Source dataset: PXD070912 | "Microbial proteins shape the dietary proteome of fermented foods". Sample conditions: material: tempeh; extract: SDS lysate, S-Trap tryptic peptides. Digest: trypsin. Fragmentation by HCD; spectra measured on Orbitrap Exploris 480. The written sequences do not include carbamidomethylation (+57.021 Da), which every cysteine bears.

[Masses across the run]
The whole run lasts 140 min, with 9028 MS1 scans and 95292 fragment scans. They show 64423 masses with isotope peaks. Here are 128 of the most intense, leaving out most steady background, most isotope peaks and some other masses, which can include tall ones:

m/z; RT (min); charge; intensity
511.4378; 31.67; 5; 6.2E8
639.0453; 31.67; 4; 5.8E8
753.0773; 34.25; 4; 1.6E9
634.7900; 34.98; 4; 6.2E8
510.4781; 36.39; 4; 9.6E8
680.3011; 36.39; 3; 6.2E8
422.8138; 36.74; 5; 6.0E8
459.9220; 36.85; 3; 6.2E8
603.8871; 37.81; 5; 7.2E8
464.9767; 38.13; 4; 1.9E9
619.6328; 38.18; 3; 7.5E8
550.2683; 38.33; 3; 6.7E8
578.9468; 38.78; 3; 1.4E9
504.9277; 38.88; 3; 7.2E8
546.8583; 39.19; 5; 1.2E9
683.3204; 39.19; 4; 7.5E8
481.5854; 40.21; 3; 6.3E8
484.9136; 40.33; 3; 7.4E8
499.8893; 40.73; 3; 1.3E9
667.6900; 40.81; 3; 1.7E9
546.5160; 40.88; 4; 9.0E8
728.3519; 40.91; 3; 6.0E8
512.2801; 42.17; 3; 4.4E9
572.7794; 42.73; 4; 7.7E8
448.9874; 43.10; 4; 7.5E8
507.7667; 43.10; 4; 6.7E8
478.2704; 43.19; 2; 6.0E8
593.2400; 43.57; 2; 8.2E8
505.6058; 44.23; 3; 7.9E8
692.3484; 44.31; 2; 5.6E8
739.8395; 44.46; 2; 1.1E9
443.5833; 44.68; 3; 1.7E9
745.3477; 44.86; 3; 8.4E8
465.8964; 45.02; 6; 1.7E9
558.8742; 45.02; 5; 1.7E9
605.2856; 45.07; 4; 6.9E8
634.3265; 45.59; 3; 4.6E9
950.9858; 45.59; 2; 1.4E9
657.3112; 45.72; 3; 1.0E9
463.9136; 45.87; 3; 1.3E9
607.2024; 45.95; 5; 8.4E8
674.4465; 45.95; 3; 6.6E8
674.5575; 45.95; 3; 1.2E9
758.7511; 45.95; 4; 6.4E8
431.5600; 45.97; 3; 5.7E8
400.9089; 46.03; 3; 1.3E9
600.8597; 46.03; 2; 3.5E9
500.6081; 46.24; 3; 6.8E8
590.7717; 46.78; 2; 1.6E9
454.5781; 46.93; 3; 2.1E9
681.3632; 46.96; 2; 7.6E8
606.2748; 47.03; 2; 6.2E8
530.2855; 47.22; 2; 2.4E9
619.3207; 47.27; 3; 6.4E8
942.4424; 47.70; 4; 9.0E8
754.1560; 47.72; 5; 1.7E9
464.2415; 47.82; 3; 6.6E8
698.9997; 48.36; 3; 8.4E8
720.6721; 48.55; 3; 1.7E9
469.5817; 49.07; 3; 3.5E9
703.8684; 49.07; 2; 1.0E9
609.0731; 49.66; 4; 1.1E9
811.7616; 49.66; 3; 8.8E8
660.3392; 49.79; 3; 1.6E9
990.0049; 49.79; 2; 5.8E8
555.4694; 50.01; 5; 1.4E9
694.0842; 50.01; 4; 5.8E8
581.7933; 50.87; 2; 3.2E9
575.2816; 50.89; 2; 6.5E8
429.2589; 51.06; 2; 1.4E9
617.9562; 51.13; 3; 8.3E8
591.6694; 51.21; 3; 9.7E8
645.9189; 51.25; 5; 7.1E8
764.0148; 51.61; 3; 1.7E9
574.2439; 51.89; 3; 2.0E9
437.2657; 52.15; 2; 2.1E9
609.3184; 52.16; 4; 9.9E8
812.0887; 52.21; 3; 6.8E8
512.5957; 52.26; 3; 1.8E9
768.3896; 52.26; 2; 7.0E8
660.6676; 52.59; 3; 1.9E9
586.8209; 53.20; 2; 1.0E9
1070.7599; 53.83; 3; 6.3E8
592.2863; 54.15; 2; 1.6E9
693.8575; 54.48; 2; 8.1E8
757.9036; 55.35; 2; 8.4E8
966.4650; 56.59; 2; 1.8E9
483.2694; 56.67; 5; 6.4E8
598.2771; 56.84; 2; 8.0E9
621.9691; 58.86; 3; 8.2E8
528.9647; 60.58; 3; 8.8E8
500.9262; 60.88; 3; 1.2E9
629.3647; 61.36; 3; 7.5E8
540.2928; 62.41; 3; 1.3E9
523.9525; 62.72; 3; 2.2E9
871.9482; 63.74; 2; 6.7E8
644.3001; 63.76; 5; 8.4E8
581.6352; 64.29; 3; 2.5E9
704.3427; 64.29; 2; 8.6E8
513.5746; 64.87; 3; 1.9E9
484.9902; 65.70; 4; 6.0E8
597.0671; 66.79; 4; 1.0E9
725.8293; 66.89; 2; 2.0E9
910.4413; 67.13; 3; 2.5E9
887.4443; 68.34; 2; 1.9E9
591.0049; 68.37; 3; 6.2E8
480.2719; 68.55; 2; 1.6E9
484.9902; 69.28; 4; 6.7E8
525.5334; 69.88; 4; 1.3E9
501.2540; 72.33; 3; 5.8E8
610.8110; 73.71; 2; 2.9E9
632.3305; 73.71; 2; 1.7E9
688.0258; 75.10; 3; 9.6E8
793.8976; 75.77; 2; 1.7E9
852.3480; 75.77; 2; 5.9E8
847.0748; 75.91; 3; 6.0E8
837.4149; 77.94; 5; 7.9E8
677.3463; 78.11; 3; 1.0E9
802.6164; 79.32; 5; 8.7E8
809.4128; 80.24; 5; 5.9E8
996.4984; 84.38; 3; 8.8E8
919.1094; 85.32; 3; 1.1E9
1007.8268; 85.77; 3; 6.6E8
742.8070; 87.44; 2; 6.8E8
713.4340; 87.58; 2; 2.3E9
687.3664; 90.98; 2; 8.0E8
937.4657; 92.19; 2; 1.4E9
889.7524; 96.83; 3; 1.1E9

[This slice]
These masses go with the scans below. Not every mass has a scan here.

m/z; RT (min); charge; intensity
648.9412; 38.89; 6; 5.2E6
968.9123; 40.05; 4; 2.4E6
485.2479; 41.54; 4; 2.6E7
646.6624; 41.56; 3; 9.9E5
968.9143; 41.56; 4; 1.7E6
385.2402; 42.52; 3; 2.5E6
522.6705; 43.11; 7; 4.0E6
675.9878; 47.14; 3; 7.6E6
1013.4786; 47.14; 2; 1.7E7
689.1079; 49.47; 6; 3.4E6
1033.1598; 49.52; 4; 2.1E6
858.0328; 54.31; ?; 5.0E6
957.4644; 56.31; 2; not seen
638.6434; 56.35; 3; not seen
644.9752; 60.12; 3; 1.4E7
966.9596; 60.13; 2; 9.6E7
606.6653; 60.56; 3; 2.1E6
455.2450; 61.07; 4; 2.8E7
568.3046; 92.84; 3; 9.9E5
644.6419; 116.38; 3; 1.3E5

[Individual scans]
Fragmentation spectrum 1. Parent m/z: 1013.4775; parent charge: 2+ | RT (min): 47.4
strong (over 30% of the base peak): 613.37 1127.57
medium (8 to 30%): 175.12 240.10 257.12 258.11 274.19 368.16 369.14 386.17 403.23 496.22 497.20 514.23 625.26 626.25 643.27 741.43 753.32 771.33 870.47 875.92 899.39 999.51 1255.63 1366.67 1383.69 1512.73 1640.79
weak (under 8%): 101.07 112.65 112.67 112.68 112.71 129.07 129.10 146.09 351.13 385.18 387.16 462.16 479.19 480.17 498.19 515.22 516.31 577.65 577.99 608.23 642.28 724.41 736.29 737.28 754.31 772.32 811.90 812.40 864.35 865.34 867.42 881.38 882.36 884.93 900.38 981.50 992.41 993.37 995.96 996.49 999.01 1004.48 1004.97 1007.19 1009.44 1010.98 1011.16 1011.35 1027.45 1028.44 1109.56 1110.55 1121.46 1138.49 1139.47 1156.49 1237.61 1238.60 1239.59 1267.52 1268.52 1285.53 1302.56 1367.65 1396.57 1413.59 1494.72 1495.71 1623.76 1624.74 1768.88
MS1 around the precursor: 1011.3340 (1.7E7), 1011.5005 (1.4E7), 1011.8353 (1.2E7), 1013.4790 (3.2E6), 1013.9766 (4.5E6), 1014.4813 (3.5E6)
Peak identities: 175.12 = y1 +R, 274.19 = y2 +V, 403.23 = y3 +E, 516.31 = y4 +L, 613.37 = y5 +P, 741.43 = y6 +Q, 870.47 = y7 +E, 999.51 = y8 +E, 1127.57 = y9 +Q, 1255.63 = y10 +Q, 1383.69 = y11 +Q, 1512.73 = y12 +E, 1640.79 = y13 +Q, 884.93 = y14++ +Q, 258.11 = b2 +EQ, 386.17 = b3 +Q, 514.23 = b4 +Q, 643.27 = b5 +E, 771.33 = b6 +Q, 899.39 = b7 +Q, 1027.45 = b8 +Q, 1156.49 = b9 +E, 1285.53 = b10 +E, 1413.59 = b11 +Q, 724.41 = y6-NH3, 981.50 = y8-H2O, 1109.56 = y9-H2O, 1110.55 = y9-NH3, 1237.61 = y10-H2O, 1238.60 = y10-NH3, 1366.67 = y11-NH3, 1494.72 = y12-H2O, 1495.71 = y12-NH3, 1623.76 = y13-NH3, 811.90 = y13-H2O++, 875.92 = y14-H2O++, 240.10 = b2-H2O, 368.16 = b3-H2O, 369.14 = b3-NH3, 496.22 = b4-H2O, 497.20 = b4-NH3, 625.26 = b5-H2O, 753.32 = b6-H2O, 754.31 = b6-NH3, 881.38 = b7-H2O, 882.36 = b7-NH3, 1009.44 = b8-H2O, 1138.49 = b9-H2O, 1139.47 = b9-NH3, 1267.52 = b10-H2O, 1268.52 = b10-NH3, 1396.57 = b11-NH3, 1004.97 = parent-NH3++, 257.12 = int. QQ, 101.07 = Imm-Q, 812.40 = y13-H2O++ 13C
Candidate: EQQQEQQQEEQPLEVR (almost certain)

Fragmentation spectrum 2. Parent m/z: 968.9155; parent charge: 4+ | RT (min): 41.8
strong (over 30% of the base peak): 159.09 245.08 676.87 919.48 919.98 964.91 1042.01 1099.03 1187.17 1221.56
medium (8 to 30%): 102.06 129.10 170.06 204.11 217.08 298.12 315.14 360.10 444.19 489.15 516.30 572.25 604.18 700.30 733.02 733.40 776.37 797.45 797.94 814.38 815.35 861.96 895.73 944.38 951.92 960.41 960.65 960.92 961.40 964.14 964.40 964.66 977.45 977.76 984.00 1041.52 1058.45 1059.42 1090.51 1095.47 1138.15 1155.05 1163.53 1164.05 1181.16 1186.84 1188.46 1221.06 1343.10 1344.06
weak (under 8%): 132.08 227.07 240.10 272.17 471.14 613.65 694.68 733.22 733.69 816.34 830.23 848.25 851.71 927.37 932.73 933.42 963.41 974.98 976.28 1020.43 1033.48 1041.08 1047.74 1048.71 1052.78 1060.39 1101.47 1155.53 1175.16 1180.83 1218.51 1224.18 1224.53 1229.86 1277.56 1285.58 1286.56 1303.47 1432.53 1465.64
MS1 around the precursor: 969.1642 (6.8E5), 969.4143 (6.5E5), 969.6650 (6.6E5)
Peak identities: 516.30 = y9++, 676.87 = y12++ +PSH, 733.40 = y13++ +I, 797.45 = y14++ +Q, 861.96 = y15++ +E, 919.48 = y16++ +D, 984.00 = y17++ +E, 1041.52 = y18++ +D, 694.68 = y18+++, 1099.03 = y19++ +D, 733.02 = y19+++, 1163.53 = y20++ +E, 1221.06 = y21++ +D, 814.38 = y21+++, 1285.58 = y22++ +E, 1343.10 = y23++ +D, 895.73 = y23+++, 1058.45 = y27+++, 1186.84 = y30+++ +EQQ, 315.14 = b2 +WQ, 444.19 = b3 +E, 572.25 = b4 +Q, 700.30 = b5 +Q, 815.35 = b6 +D, 944.38 = b7 +E, 1059.42 = b8 +D, 1188.46 = b9 +E, 1303.47 = b10 +D, 1432.53 = b11 +E, 129.10 = y1-H2O, 974.98 = y17-H2O++, 1090.51 = y19-NH3++, 1155.05 = y20-NH3++, 298.12 = b2-NH3, 964.40 = parent-H2O++++, 964.66 = parent-NH3++++, 217.08 = int. DE-CO, 227.07 = int. DE-H2O, 245.08 = int. DE, 360.10 = int. DED, 489.15 = int. DEDE, 102.06 = Imm-E, 159.09 = Imm-W, 919.98 = y16++ 13C, 964.91 = parent-NH3++++ 13C, 1187.17 = y30+++ 13C, 1221.56 = y21++ 13C
Candidate: WQEQQDEDEDEDEDDEDEQIPSHPPRRPSHGK (almost certain)

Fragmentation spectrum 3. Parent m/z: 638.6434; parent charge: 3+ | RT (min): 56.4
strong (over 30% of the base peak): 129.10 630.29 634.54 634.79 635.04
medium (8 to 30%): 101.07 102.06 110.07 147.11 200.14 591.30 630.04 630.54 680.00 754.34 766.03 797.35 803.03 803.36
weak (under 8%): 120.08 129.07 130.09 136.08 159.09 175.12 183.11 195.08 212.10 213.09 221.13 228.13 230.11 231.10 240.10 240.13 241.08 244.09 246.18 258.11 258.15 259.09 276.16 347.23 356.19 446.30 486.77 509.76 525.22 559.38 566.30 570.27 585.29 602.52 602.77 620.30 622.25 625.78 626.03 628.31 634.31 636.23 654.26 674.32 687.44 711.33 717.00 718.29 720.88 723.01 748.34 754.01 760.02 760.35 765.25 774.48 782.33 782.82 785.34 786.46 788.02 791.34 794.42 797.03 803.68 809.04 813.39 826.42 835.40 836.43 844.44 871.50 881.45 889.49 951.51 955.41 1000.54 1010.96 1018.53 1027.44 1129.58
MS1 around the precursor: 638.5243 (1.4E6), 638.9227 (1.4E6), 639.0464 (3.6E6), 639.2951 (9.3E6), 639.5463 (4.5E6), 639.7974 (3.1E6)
Peak identities: -
Candidate: not identified

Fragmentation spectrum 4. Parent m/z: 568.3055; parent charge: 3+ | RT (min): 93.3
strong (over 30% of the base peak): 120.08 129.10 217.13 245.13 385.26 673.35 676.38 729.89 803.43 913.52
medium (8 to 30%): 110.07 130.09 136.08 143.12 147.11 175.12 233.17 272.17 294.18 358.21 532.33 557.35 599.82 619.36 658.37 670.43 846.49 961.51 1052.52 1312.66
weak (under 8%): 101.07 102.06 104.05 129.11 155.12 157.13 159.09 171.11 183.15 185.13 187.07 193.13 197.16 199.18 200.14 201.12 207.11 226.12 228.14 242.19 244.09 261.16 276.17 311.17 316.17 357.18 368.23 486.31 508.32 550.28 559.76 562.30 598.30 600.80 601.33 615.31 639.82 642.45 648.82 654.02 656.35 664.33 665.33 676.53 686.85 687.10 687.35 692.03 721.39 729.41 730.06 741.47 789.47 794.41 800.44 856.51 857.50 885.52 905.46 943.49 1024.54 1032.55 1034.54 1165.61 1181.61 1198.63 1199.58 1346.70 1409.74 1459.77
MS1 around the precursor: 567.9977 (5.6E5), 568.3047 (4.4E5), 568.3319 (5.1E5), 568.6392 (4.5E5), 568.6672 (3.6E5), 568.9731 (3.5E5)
Peak identities: 147.11 = y1 +K, 294.18 = y2 +F, 508.32 = y4 +TL, 1198.63 = y10, 599.82 = y10++, 673.35 = y11++ +F, 729.89 = y12++ +L, 803.43 = y13++ +F, 245.13 = b2 +PF, 358.21 = b3 +L, 562.30 = b5 +FG, 598.30 = b10++, 648.82 = b11++ +T, 1409.74 = b12 +L, 129.10 = y1-H2O, 130.09 = y1-NH3, 276.17 = y2-H2O, 1181.61 = y10-NH3, 794.41 = y13-H2O++, 639.82 = b11-H2O++, 217.13 = a2, 233.17 = int. FL-CO, 261.16 = int. FL, 102.06 = Imm-E, 120.08 = Imm-F, 129.11 = Imm-R
Candidate: PFLFGSNRFETLFK (almost certain)

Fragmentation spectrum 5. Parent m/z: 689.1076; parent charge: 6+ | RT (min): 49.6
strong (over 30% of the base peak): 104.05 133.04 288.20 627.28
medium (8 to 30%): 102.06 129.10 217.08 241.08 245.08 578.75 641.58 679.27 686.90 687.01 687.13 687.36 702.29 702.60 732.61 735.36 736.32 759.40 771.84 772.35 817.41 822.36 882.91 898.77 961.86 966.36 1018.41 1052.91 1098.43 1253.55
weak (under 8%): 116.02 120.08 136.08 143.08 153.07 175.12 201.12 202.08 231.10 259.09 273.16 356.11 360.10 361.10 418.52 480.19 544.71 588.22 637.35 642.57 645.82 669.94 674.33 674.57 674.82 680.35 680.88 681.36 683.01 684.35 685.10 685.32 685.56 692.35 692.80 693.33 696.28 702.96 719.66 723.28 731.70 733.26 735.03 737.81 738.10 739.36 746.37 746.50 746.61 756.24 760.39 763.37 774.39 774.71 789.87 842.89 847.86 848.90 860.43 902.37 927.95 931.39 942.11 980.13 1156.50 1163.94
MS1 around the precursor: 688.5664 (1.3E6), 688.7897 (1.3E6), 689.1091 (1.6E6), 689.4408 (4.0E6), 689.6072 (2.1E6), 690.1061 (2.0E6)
Peak identities: 175.12 = y1 +R, 288.20 = y2 +I, 931.39 = y7, 1156.50 = y9 +PQ, 578.75 = y9++, 1253.55 = y10 +P, 627.28 = y10++, 418.52 = y10+++, 692.80 = y11++ +M, 736.32 = y12++ +S, 771.84 = y13++ +A, 822.36 = y14++ +T, 902.37 = y15++ +C, 480.19 = b9++, 544.71 = b10++ +E, 588.22 = b11++ +S, 961.86 = b17++, 641.58 = b17+++, 1018.41 = b18++ +L, 679.27 = b18+++, 1098.43 = b19++ +C, 732.61 = b19+++, 1163.94 = b20++ +M, 217.08 = int. ES, 245.08 = int. DE, 360.10 = int. DDE, 102.06 = Imm-E, 104.05 = Imm-M, 133.04 = Imm-C(cam)
Candidate: KSDHSSSDDESSKPCCDLCMCTASMPPQCHCADIR (highly likely)

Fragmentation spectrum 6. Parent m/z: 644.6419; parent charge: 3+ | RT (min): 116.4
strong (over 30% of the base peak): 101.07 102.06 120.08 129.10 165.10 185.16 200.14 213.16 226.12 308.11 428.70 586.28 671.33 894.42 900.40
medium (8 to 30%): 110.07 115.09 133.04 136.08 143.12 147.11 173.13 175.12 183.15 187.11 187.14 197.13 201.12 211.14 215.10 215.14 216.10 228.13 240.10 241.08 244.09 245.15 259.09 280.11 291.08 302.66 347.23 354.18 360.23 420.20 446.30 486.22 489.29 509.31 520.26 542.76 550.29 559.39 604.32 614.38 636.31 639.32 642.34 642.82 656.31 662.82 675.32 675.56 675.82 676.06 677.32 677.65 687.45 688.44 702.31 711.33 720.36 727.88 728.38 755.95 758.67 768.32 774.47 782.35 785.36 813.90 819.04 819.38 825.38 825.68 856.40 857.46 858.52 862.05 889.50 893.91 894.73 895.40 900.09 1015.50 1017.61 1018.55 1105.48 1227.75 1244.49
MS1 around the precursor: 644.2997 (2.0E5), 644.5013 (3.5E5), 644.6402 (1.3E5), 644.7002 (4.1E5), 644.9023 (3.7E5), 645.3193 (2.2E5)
Peak identities: 147.11 = y1 +K, 347.23 = y3 +TV, 446.30 = y4 +V, 559.39 = y5 +I, 687.45 = y7 +GA, 774.47 = y8 +S, 889.50 = y9 +D, 1018.55 = y10 +E, 228.13 = b2 +NL, 656.31 = b6, 129.10 = y1-H2O, 215.14 = y4-NH3++, 768.32 = b7-NH3, 200.14 = a2, 101.07 = Imm-Q, 102.06 = Imm-E
Candidate: NLQGENEEEDSGAIVTVK (highly likely)
Likely also present: LVFCPQQAEDDKCGDIGISIDHDDGTRR, 5+, precursor 644.30. Ions: 175.12 = y1, 213.16 = b2, 360.23 = b3, 489.29 = y4, 520.26 = b4, 604.32 = y5, 856.40 = y7

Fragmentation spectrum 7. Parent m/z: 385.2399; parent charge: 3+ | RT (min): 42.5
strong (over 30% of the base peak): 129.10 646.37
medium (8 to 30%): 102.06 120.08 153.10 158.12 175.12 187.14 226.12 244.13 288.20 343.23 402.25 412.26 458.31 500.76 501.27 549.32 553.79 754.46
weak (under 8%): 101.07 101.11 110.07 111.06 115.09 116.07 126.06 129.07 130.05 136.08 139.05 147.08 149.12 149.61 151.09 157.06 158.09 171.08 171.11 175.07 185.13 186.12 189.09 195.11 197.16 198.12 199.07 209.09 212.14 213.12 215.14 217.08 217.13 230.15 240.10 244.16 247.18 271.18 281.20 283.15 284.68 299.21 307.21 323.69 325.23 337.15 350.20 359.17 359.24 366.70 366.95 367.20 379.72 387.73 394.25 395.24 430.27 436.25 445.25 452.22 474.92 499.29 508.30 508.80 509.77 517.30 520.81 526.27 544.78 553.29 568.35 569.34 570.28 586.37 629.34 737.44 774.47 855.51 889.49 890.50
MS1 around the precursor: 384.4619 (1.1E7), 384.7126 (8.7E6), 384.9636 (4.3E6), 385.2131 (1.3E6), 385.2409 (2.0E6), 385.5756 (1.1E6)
Peak identities: 175.12 = y1 +R, 288.20 = y2 +L, 359.24 = y3 +A, 458.31 = y4 +V, 586.37 = y5 +Q, 754.46 = y7 +PA, 855.51 = y8 +T, 520.81 = y10++ +GK, 171.11 = b2 +LG, 299.21 = b3 +K, 568.35 = b6 +TPA, 284.68 = b6++, 158.09 = y1-NH3, 271.18 = y2-NH3, 569.34 = y5-NH3, 737.44 = y7-NH3, 153.10 = b2-H2O, 281.20 = b3-H2O, 101.07 = Imm-Q, 101.11 = Imm-K
Candidate: LGKTPAQVALR (almost certain)
Likely also present: KTISSEDKPFNLR, 4+, precursor 384.46. Ions: 230.15 = b2, 343.23 = b3, 402.25 = y3, 430.27 = b4, 517.30 = b5, 549.32 = y4, 646.37 = y5, 774.47 = y6, 889.49 = y7

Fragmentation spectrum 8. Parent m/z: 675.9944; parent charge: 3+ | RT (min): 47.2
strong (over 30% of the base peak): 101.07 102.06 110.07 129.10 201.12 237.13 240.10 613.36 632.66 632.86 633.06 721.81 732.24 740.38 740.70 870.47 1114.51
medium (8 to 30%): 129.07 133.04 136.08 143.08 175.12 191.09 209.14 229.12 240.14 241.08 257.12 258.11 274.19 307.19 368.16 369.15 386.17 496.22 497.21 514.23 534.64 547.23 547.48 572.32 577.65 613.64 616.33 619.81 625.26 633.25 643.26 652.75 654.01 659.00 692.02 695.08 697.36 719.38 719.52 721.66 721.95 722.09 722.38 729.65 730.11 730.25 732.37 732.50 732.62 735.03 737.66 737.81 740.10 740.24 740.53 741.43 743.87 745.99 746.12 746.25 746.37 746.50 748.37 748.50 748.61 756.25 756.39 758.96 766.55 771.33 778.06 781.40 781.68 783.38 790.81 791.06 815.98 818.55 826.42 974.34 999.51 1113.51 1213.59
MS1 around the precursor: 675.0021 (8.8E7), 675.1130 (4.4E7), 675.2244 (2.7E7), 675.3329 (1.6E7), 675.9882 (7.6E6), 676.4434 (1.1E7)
Same neutral mass as scan 1, in a different charge state and at about the same time. Recurring here: that scan's b5, b6, y1, y2, y5, y6, y7 and y8.
Peak identities: 175.12 = y1 +R, 274.19 = y2 +V, 613.36 = y5 +PLE, 307.19 = y5++, 741.43 = y6 +Q, 870.47 = y7 +E, 999.51 = y8 +E, 258.11 = b2 +EQ, 386.17 = b3 +Q, 514.23 = b4 +Q, 643.26 = b5 +E, 771.33 = b6 +Q, 619.81 = y10-NH3++, 240.10 = b2-H2O, 241.08 = b2-NH3, 368.16 = b3-H2O, 496.22 = b4-H2O, 625.26 = b5-H2O, 102.06 = a1, 101.07 = Imm-Q
Candidate: EQQQEQQQEEQPLEVR (highly likely)

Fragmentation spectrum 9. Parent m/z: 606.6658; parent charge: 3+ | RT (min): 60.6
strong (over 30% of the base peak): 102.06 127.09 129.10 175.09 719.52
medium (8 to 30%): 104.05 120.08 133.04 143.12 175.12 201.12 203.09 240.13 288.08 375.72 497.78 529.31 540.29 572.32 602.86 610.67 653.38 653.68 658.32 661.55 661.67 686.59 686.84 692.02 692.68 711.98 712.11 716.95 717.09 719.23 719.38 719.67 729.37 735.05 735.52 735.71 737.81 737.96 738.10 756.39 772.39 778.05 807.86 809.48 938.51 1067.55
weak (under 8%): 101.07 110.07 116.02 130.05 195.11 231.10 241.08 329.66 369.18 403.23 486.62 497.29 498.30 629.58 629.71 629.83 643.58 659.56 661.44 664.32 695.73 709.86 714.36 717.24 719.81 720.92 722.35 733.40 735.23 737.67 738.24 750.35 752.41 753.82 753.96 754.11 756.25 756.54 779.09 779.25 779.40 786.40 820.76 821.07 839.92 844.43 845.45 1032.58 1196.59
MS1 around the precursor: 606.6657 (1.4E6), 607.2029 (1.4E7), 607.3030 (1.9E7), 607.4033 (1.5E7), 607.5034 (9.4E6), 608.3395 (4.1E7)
Peak identities: 175.12 = y1 +R, 658.32 = y6, 329.66 = y6++, 786.40 = y7 +K, 845.45 = y15++, 1032.58 = b9, 629.83 = y11-H2O++, 572.32 = b10-NH3++, 102.06 = Imm-E, 120.08 = Imm-F
Candidate: KSVNITEFLKPAEGER (highly likely)
Likely also present: AMDGDMEEEGVLHVER, 3+, precursor 606.27. Ions: 203.09 = b2, 403.23 = y3, 540.29 = y4, 653.38 = y5, 938.51 = y8, 1067.55 = y9, 1196.59 = y10

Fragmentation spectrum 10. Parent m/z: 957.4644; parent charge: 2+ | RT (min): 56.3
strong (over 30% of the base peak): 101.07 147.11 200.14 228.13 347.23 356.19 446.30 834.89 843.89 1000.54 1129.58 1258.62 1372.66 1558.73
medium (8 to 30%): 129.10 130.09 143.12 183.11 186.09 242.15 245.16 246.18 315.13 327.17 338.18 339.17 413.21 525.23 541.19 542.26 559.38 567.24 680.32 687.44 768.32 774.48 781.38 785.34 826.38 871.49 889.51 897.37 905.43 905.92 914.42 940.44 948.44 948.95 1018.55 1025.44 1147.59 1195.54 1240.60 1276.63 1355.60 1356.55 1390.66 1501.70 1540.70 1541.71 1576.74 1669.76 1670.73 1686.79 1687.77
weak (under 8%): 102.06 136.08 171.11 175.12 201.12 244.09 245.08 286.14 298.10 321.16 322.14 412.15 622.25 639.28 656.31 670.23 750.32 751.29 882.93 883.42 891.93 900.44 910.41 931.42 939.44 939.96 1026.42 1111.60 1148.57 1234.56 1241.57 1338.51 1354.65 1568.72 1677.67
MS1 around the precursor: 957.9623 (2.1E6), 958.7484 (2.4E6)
Peak identities: -
Candidate: unassigned

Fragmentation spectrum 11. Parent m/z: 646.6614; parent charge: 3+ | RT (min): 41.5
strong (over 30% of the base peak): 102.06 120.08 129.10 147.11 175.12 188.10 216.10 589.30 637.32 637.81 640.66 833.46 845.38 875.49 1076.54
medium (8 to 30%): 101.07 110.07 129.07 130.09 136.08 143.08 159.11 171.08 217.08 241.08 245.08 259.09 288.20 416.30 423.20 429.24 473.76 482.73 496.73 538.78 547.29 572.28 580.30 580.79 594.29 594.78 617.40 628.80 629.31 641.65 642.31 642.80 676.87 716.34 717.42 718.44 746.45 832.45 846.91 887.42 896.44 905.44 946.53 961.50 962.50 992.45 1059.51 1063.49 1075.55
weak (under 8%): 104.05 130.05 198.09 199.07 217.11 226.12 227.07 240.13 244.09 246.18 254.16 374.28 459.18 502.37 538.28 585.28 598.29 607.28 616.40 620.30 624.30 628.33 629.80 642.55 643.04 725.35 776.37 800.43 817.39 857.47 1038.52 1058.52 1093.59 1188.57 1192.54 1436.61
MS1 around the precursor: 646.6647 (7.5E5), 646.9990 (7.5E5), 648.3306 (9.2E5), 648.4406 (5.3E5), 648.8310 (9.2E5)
Peak identities: 147.11 = y1 +K, 246.18 = y2 +V, 374.28 = y3 +K, 502.37 = y4 +K, 617.40 = y5 +D, 746.45 = y6 +E, 875.49 = y7 +E, 946.53 = y8 +A, 473.76 = y8++, 1093.59 = y9 +F, 547.29 = y9++, 776.37 = y13++, 716.34 = b6, 845.38 = b7 +E, 423.20 = b7++, 992.45 = b8 +F, 496.73 = b8++, 1063.49 = b9 +A, 1192.54 = b10 +E, 1436.61 = b12 +ED, 846.91 = b14++ +KK, 896.44 = b15++ +V, 129.10 = y1-H2O, 130.09 = y1-NH3, 857.47 = y7-H2O, 429.24 = y7-H2O++, 887.42 = b15-H2O++, 817.39 = a7, 640.66 = parent-H2O+++, 102.06 = Imm-E, 104.05 = Imm-M, 120.08 = Imm-F
Candidate: MVREAEEFAEEDKKVK (almost certain)

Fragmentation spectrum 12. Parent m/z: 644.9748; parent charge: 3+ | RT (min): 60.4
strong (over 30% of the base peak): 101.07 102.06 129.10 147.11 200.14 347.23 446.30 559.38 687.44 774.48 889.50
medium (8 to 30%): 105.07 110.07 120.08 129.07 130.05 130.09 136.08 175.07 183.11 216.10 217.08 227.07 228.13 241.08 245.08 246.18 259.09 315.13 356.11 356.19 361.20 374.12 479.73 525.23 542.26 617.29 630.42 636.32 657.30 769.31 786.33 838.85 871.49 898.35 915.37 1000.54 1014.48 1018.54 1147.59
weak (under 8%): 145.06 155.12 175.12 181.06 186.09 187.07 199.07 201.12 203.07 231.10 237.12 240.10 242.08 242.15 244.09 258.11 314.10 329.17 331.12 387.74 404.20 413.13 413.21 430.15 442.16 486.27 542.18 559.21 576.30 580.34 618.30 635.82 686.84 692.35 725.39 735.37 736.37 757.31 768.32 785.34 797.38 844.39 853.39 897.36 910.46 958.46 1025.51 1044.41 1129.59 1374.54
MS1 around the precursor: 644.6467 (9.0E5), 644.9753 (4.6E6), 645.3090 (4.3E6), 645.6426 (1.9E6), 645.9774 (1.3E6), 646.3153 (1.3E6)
Against scan 6, this peptide measures about 1.00 Da heavier. The peaks in common include that scan's y1, y3, y4, y5, y7, y8, y9 and y10.
Peak identities: 147.11 = y1 +K, 246.18 = y2 +V, 347.23 = y3 +T, 446.30 = y4 +V, 559.38 = y5 +I, 630.42 = y6 +A, 687.44 = y7 +G, 774.48 = y8 +S, 387.74 = y8++, 889.50 = y9 +D, 1018.54 = y10 +E, 1147.59 = y11 +E, 853.39 = y16++, 228.13 = b2 +NL, 356.19 = b3 +Q, 413.21 = b4 +G, 542.26 = b5 +E, 786.33 = b7 +N[Deamidated]E, 915.37 = b8 +E, 1044.41 = b9 +E, 1374.54 = b13, 129.10 = y1-H2O, 130.09 = y1-NH3, 871.49 = y9-H2O, 1000.54 = y10-H2O, 1129.59 = y11-H2O, 844.39 = y16-H2O++, 525.23 = b5-NH3, 768.32 = b7-H2O, 769.31 = b7-NH3, 897.36 = b8-H2O, 898.35 = b8-NH3, 200.14 = a2, 129.07 = int. GA, 145.06 = int. SG, 175.07 = int. DS-CO, 183.11 = int. VT-H2O, 186.09 = int. QG, 187.07 = int. GE, 201.12 = int. VT, 203.07 = int. DS, 216.10 = int. SGA, 217.08 = int. EN[Deamidated]-CO, 227.07 = int. EN[Deamidated]-H2O, 231.10 = int. EE-CO, 241.08 = int. EE-H2O, 242.15 = int. LQ, 245.08 = int. EN[Deamidated], 259.09 = int. EE, 315.13 = int. QGE, 331.12 = int. DSGA, 356.11 = int. EN[Deamidated]E-H2O, 374.12 = int. EN[Deamidated]E, 101.07 = Imm-Q, 102.06 = Imm-E
Candidate: NLQGEN[Deamidated]EEEDSGAIVTVK (highly likely)

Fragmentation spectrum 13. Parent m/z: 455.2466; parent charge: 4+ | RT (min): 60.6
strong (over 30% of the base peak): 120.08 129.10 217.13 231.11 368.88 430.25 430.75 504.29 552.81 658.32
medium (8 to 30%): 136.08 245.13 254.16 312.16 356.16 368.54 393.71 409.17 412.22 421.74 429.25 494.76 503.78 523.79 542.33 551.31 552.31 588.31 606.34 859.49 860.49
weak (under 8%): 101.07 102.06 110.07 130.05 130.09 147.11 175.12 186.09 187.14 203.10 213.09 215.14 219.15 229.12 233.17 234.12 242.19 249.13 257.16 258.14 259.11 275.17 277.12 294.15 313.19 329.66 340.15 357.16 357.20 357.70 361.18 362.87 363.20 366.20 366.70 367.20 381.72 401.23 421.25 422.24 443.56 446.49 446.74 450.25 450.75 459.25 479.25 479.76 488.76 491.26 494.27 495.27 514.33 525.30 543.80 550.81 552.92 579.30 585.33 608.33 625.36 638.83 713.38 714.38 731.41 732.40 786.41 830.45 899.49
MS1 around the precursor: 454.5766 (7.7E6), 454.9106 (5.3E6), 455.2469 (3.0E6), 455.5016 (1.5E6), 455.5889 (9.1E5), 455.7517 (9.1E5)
The same neutral mass as scan 9, in a different charge state and at about the same time. Recurring here: that scan's y1, y6, y6++ and y7.
Peak identities: 175.12 = y1 +R, 361.18 = y3 +GE, 658.32 = y6 +PAE, 329.66 = y6++, 786.41 = y7 +K, 393.71 = y7++, 899.49 = y8 +L, 450.25 = y8++, 523.79 = y9++ +F, 588.31 = y10++ +E, 638.83 = y11++ +T, 429.25 = b4, 542.33 = b5 +I, 579.30 = y10-H2O++, 412.22 = b4-NH3, 525.30 = b5-NH3, 625.36 = b6-H2O, 313.19 = b6-H2O++, 514.33 = a5, 450.75 = parent-H2O++++, 102.06 = Imm-E, 120.08 = Imm-F
Candidate: KSVNITEFLKPAEGER (highly likely)

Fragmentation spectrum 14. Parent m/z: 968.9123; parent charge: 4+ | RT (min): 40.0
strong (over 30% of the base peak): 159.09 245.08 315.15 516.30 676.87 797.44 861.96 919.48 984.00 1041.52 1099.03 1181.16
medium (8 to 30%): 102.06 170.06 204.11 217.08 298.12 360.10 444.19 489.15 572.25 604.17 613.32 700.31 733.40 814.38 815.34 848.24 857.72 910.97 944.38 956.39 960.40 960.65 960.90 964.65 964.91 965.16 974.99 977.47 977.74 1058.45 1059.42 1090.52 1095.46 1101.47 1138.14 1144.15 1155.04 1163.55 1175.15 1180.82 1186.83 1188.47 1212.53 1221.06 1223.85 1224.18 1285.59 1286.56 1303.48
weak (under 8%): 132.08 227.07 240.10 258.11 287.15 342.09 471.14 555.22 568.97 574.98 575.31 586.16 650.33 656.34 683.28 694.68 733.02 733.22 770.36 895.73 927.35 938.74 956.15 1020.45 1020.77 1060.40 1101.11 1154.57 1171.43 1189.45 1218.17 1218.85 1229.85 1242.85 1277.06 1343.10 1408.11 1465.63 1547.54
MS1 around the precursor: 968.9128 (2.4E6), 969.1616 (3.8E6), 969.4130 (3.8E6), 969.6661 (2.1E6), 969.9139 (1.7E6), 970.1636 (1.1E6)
The same precursor as scan 2, but 2 min earlier. Shared peaks include that scan's y20++, y21++, y21+++, y22++, y23++, y23+++, y27+++ and y30+++.
Peak identities: 516.30 = y9++, 676.87 = y12++ +PSH, 733.40 = y13++ +I, 797.44 = y14++ +Q, 861.96 = y15++ +E, 574.98 = y15+++, 919.48 = y16++ +D, 613.32 = y16+++, 984.00 = y17++ +E, 656.34 = y17+++, 1041.52 = y18++ +D, 694.68 = y18+++, 1099.03 = y19++ +D, 733.02 = y19+++, 1163.55 = y20++ +E, 1221.06 = y21++ +D, 814.38 = y21+++, 1285.59 = y22++ +E, 1343.10 = y23++ +D, 895.73 = y23+++, 938.74 = y24+++ +E, 1058.45 = y27+++ +DED, 1186.83 = y30+++ +EQQ, 315.15 = b2 +WQ, 444.19 = b3 +E, 572.25 = b4 +Q, 700.31 = b5 +Q, 815.34 = b6 +D, 944.38 = b7 +E, 1059.42 = b8 +D, 1303.48 = b10 +ED, 1547.54 = b12 +ED, 1223.85 = b30+++, 1242.85 = b31+++ +G, 910.97 = y16-NH3++, 974.99 = y17-H2O++, 1090.52 = y19-NH3++, 1155.04 = y20-NH3++, 1212.53 = y21-NH3++, 1277.06 = y22-NH3++, 298.12 = b2-NH3, 555.22 = b4-NH3, 683.28 = b5-NH3, 927.35 = b7-NH3, 1171.43 = b9-NH3, 287.15 = a2, 964.65 = parent-NH3++++, 217.08 = int. DE-CO, 227.07 = int. DE-H2O, 240.10 = int. QE-H2O, 245.08 = int. DE, 258.11 = int. QE, 342.09 = int. DED-H2O, 360.10 = int. DED, 489.15 = int. DEDE, 102.06 = Imm-E, 159.09 = Imm-W, 575.31 = y15+++ 13C, 964.91 = parent-NH3++++ 13C, 965.16 = parent-NH3++++ 13C2, 1224.18 = b30+++ 13C
Candidate: WQEQQDEDEDEDEDDEDEQIPSHPPRRPSHGK (almost certain)

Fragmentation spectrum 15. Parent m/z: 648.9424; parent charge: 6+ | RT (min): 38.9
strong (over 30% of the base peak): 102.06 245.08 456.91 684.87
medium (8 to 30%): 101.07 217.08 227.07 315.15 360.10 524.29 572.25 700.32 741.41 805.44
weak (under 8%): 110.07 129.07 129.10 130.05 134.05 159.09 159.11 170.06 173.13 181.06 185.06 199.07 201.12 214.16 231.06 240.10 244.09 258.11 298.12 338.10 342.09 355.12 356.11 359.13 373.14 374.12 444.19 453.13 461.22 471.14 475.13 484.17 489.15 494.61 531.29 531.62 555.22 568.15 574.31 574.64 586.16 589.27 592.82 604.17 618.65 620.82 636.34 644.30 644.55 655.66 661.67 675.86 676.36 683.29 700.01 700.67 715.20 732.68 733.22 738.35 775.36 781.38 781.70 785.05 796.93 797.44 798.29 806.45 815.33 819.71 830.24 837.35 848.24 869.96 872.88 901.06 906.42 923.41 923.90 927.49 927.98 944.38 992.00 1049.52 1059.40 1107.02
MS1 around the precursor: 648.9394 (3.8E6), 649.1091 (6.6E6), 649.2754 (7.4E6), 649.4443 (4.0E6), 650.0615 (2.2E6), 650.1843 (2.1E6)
Peak identities: 524.29 = y9++, 592.82 = y10++ +H, 636.34 = y11++ +S, 684.87 = y12++ +P, 456.91 = y12+++, 741.41 = y13++ +I, 494.61 = y13+++, 805.44 = y14++ +Q, 869.96 = y15++ +E, 618.65 = y16+++ +D, 992.00 = y17++ +E, 661.67 = y17+++, 1049.52 = y18++ +D, 700.01 = y18+++, 1107.02 = y19++ +D, 738.35 = y19+++, 819.71 = y21+++ +DE, 901.06 = y23+++ +DE, 315.15 = b2 +WQ, 444.19 = b3 +E, 572.25 = b4 +Q, 815.33 = b6 +QD, 944.38 = b7 +E, 1059.40 = b8 +D, 129.10 = y1-H2O, 675.86 = y12-H2O++, 676.36 = y12-NH3++, 796.93 = y14-NH3++, 298.12 = b2-NH3, 555.22 = b4-NH3, 217.08 = int. DE-CO, 227.07 = int. DE-H2O, 231.06 = int. DD, 240.10 = int. QE-H2O, 244.09 = int. QD, 245.08 = int. DE, 258.11 = int. QE, 342.09 = int. DED-H2O, 355.12 = int. QDE-H2O, 356.11 = int. EDE-H2O, 360.10 = int. DED, 373.14 = int. QDE, 374.12 = int. EDE, 475.13 = int. DEDD, 489.15 = int. DEDE, 101.07 = Imm-Q, 102.06 = Imm-E, 110.07 = Imm-H, 159.09 = Imm-W
Candidate: WQEQQDEDEDEDEDDEDEQIPSHP[Oxidation]PRRPSHGK (less likely); alternatively WQEQQDEDEDEDEDDEDEQIPSHPP[Oxidation]RRPSHGK (less likely); alternatively WQEQQDEDEDEDEDDEDEQIPSHPPRRP[Oxidation]SHGK (less likely); alternatively WQEQQDEDEDEDEDDEDEQIPSHPPRRPSH[Oxidation]GK (less likely)
The site of the modification is ambiguous.

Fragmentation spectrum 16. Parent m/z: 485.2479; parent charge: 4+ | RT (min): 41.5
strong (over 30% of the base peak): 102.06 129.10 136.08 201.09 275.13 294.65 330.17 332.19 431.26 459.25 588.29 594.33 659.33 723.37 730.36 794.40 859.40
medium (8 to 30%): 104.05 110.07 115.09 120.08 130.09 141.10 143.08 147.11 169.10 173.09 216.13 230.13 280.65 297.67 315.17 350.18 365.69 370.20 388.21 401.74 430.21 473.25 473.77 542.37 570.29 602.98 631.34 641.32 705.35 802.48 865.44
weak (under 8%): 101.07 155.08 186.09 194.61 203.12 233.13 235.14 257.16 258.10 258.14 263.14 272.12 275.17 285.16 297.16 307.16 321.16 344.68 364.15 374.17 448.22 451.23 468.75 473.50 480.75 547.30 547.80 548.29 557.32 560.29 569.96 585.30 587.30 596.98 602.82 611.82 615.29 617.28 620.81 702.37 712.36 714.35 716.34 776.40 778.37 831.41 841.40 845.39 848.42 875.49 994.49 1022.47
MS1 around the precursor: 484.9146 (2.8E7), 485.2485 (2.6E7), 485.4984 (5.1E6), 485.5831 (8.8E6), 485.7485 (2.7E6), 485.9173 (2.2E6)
Same neutral mass as scan 11, at another charge and at about the same time. Recurring here: scan 11's b6, b7, y1, y7, y8++ and y9++.
Peak identities: 147.11 = y1 +K, 875.49 = y7, 473.77 = y8++ +A, 547.30 = y9++ +F, 611.82 = y10++ +E, 451.23 = y11+++ +E, 569.96 = y14+++ +REA, 602.98 = y15+++ +V, 587.30 = b5, 716.34 = b6 +E, 845.39 = b7 +E, 129.10 = y1-H2O, 130.09 = y1-NH3, 602.82 = y10-H2O++, 203.12 = a2, 480.75 = parent-H2O++++, 102.06 = Imm-E, 104.05 = Imm-M, 120.08 = Imm-F, 547.80 = y9++ 13C
Candidate: MVREAEEFAEEDKKVK (highly likely)
Likely also present: HHLAEAAEYVGQK, 3+, precursor 484.91. Ions: 275.13 = b2, 275.17 = y2, 332.19 = y3, 388.21 = b3, 431.26 = y4, 459.25 = b4, 588.29 = b5, 594.33 = y5, 659.33 = b6, 723.37 = y6, 730.36 = b7, 794.40 = y7, 859.40 = b8, 865.44 = y8, 994.49 = y9, 1022.47 = b9

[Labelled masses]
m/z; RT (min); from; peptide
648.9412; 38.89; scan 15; WQEQQDEDEDEDEDDEDEQIPSHP[Oxidation]PRRPSHGK (only a guess)
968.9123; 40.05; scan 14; WQEQQDEDEDEDEDDEDEQIPSHPPRRPSHGK
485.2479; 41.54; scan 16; MVREAEEFAEEDKKVK
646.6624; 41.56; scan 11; MVREAEEFAEEDKKVK
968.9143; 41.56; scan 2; WQEQQDEDEDEDEDDEDEQIPSHPPRRPSHGK
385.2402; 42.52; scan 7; LGKTPAQVALR
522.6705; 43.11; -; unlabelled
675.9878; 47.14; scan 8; EQQQEQQQEEQPLEVR
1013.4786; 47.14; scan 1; EQQQEQQQEEQPLEVR
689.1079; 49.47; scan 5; KSDHSSSDDESSKPCCDLCMCTASMPPQCHCADIR
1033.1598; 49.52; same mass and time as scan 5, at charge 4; KSDHSSSDDESSKPCCDLCMCTASMPPQCHCADIR
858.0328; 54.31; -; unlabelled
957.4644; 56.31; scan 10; unlabelled
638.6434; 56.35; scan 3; unlabelled
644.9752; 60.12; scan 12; NLQGEN[Deamidated]EEEDSGAIVTVK
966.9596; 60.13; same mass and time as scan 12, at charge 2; NLQGEN[Deamidated]EEEDSGAIVTVK
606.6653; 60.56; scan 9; KSVNITEFLKPAEGER
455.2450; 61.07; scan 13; KSVNITEFLKPAEGER
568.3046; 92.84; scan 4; PFLFGSNRFETLFK
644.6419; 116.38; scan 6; NLQGENEEEDSGAIVTVK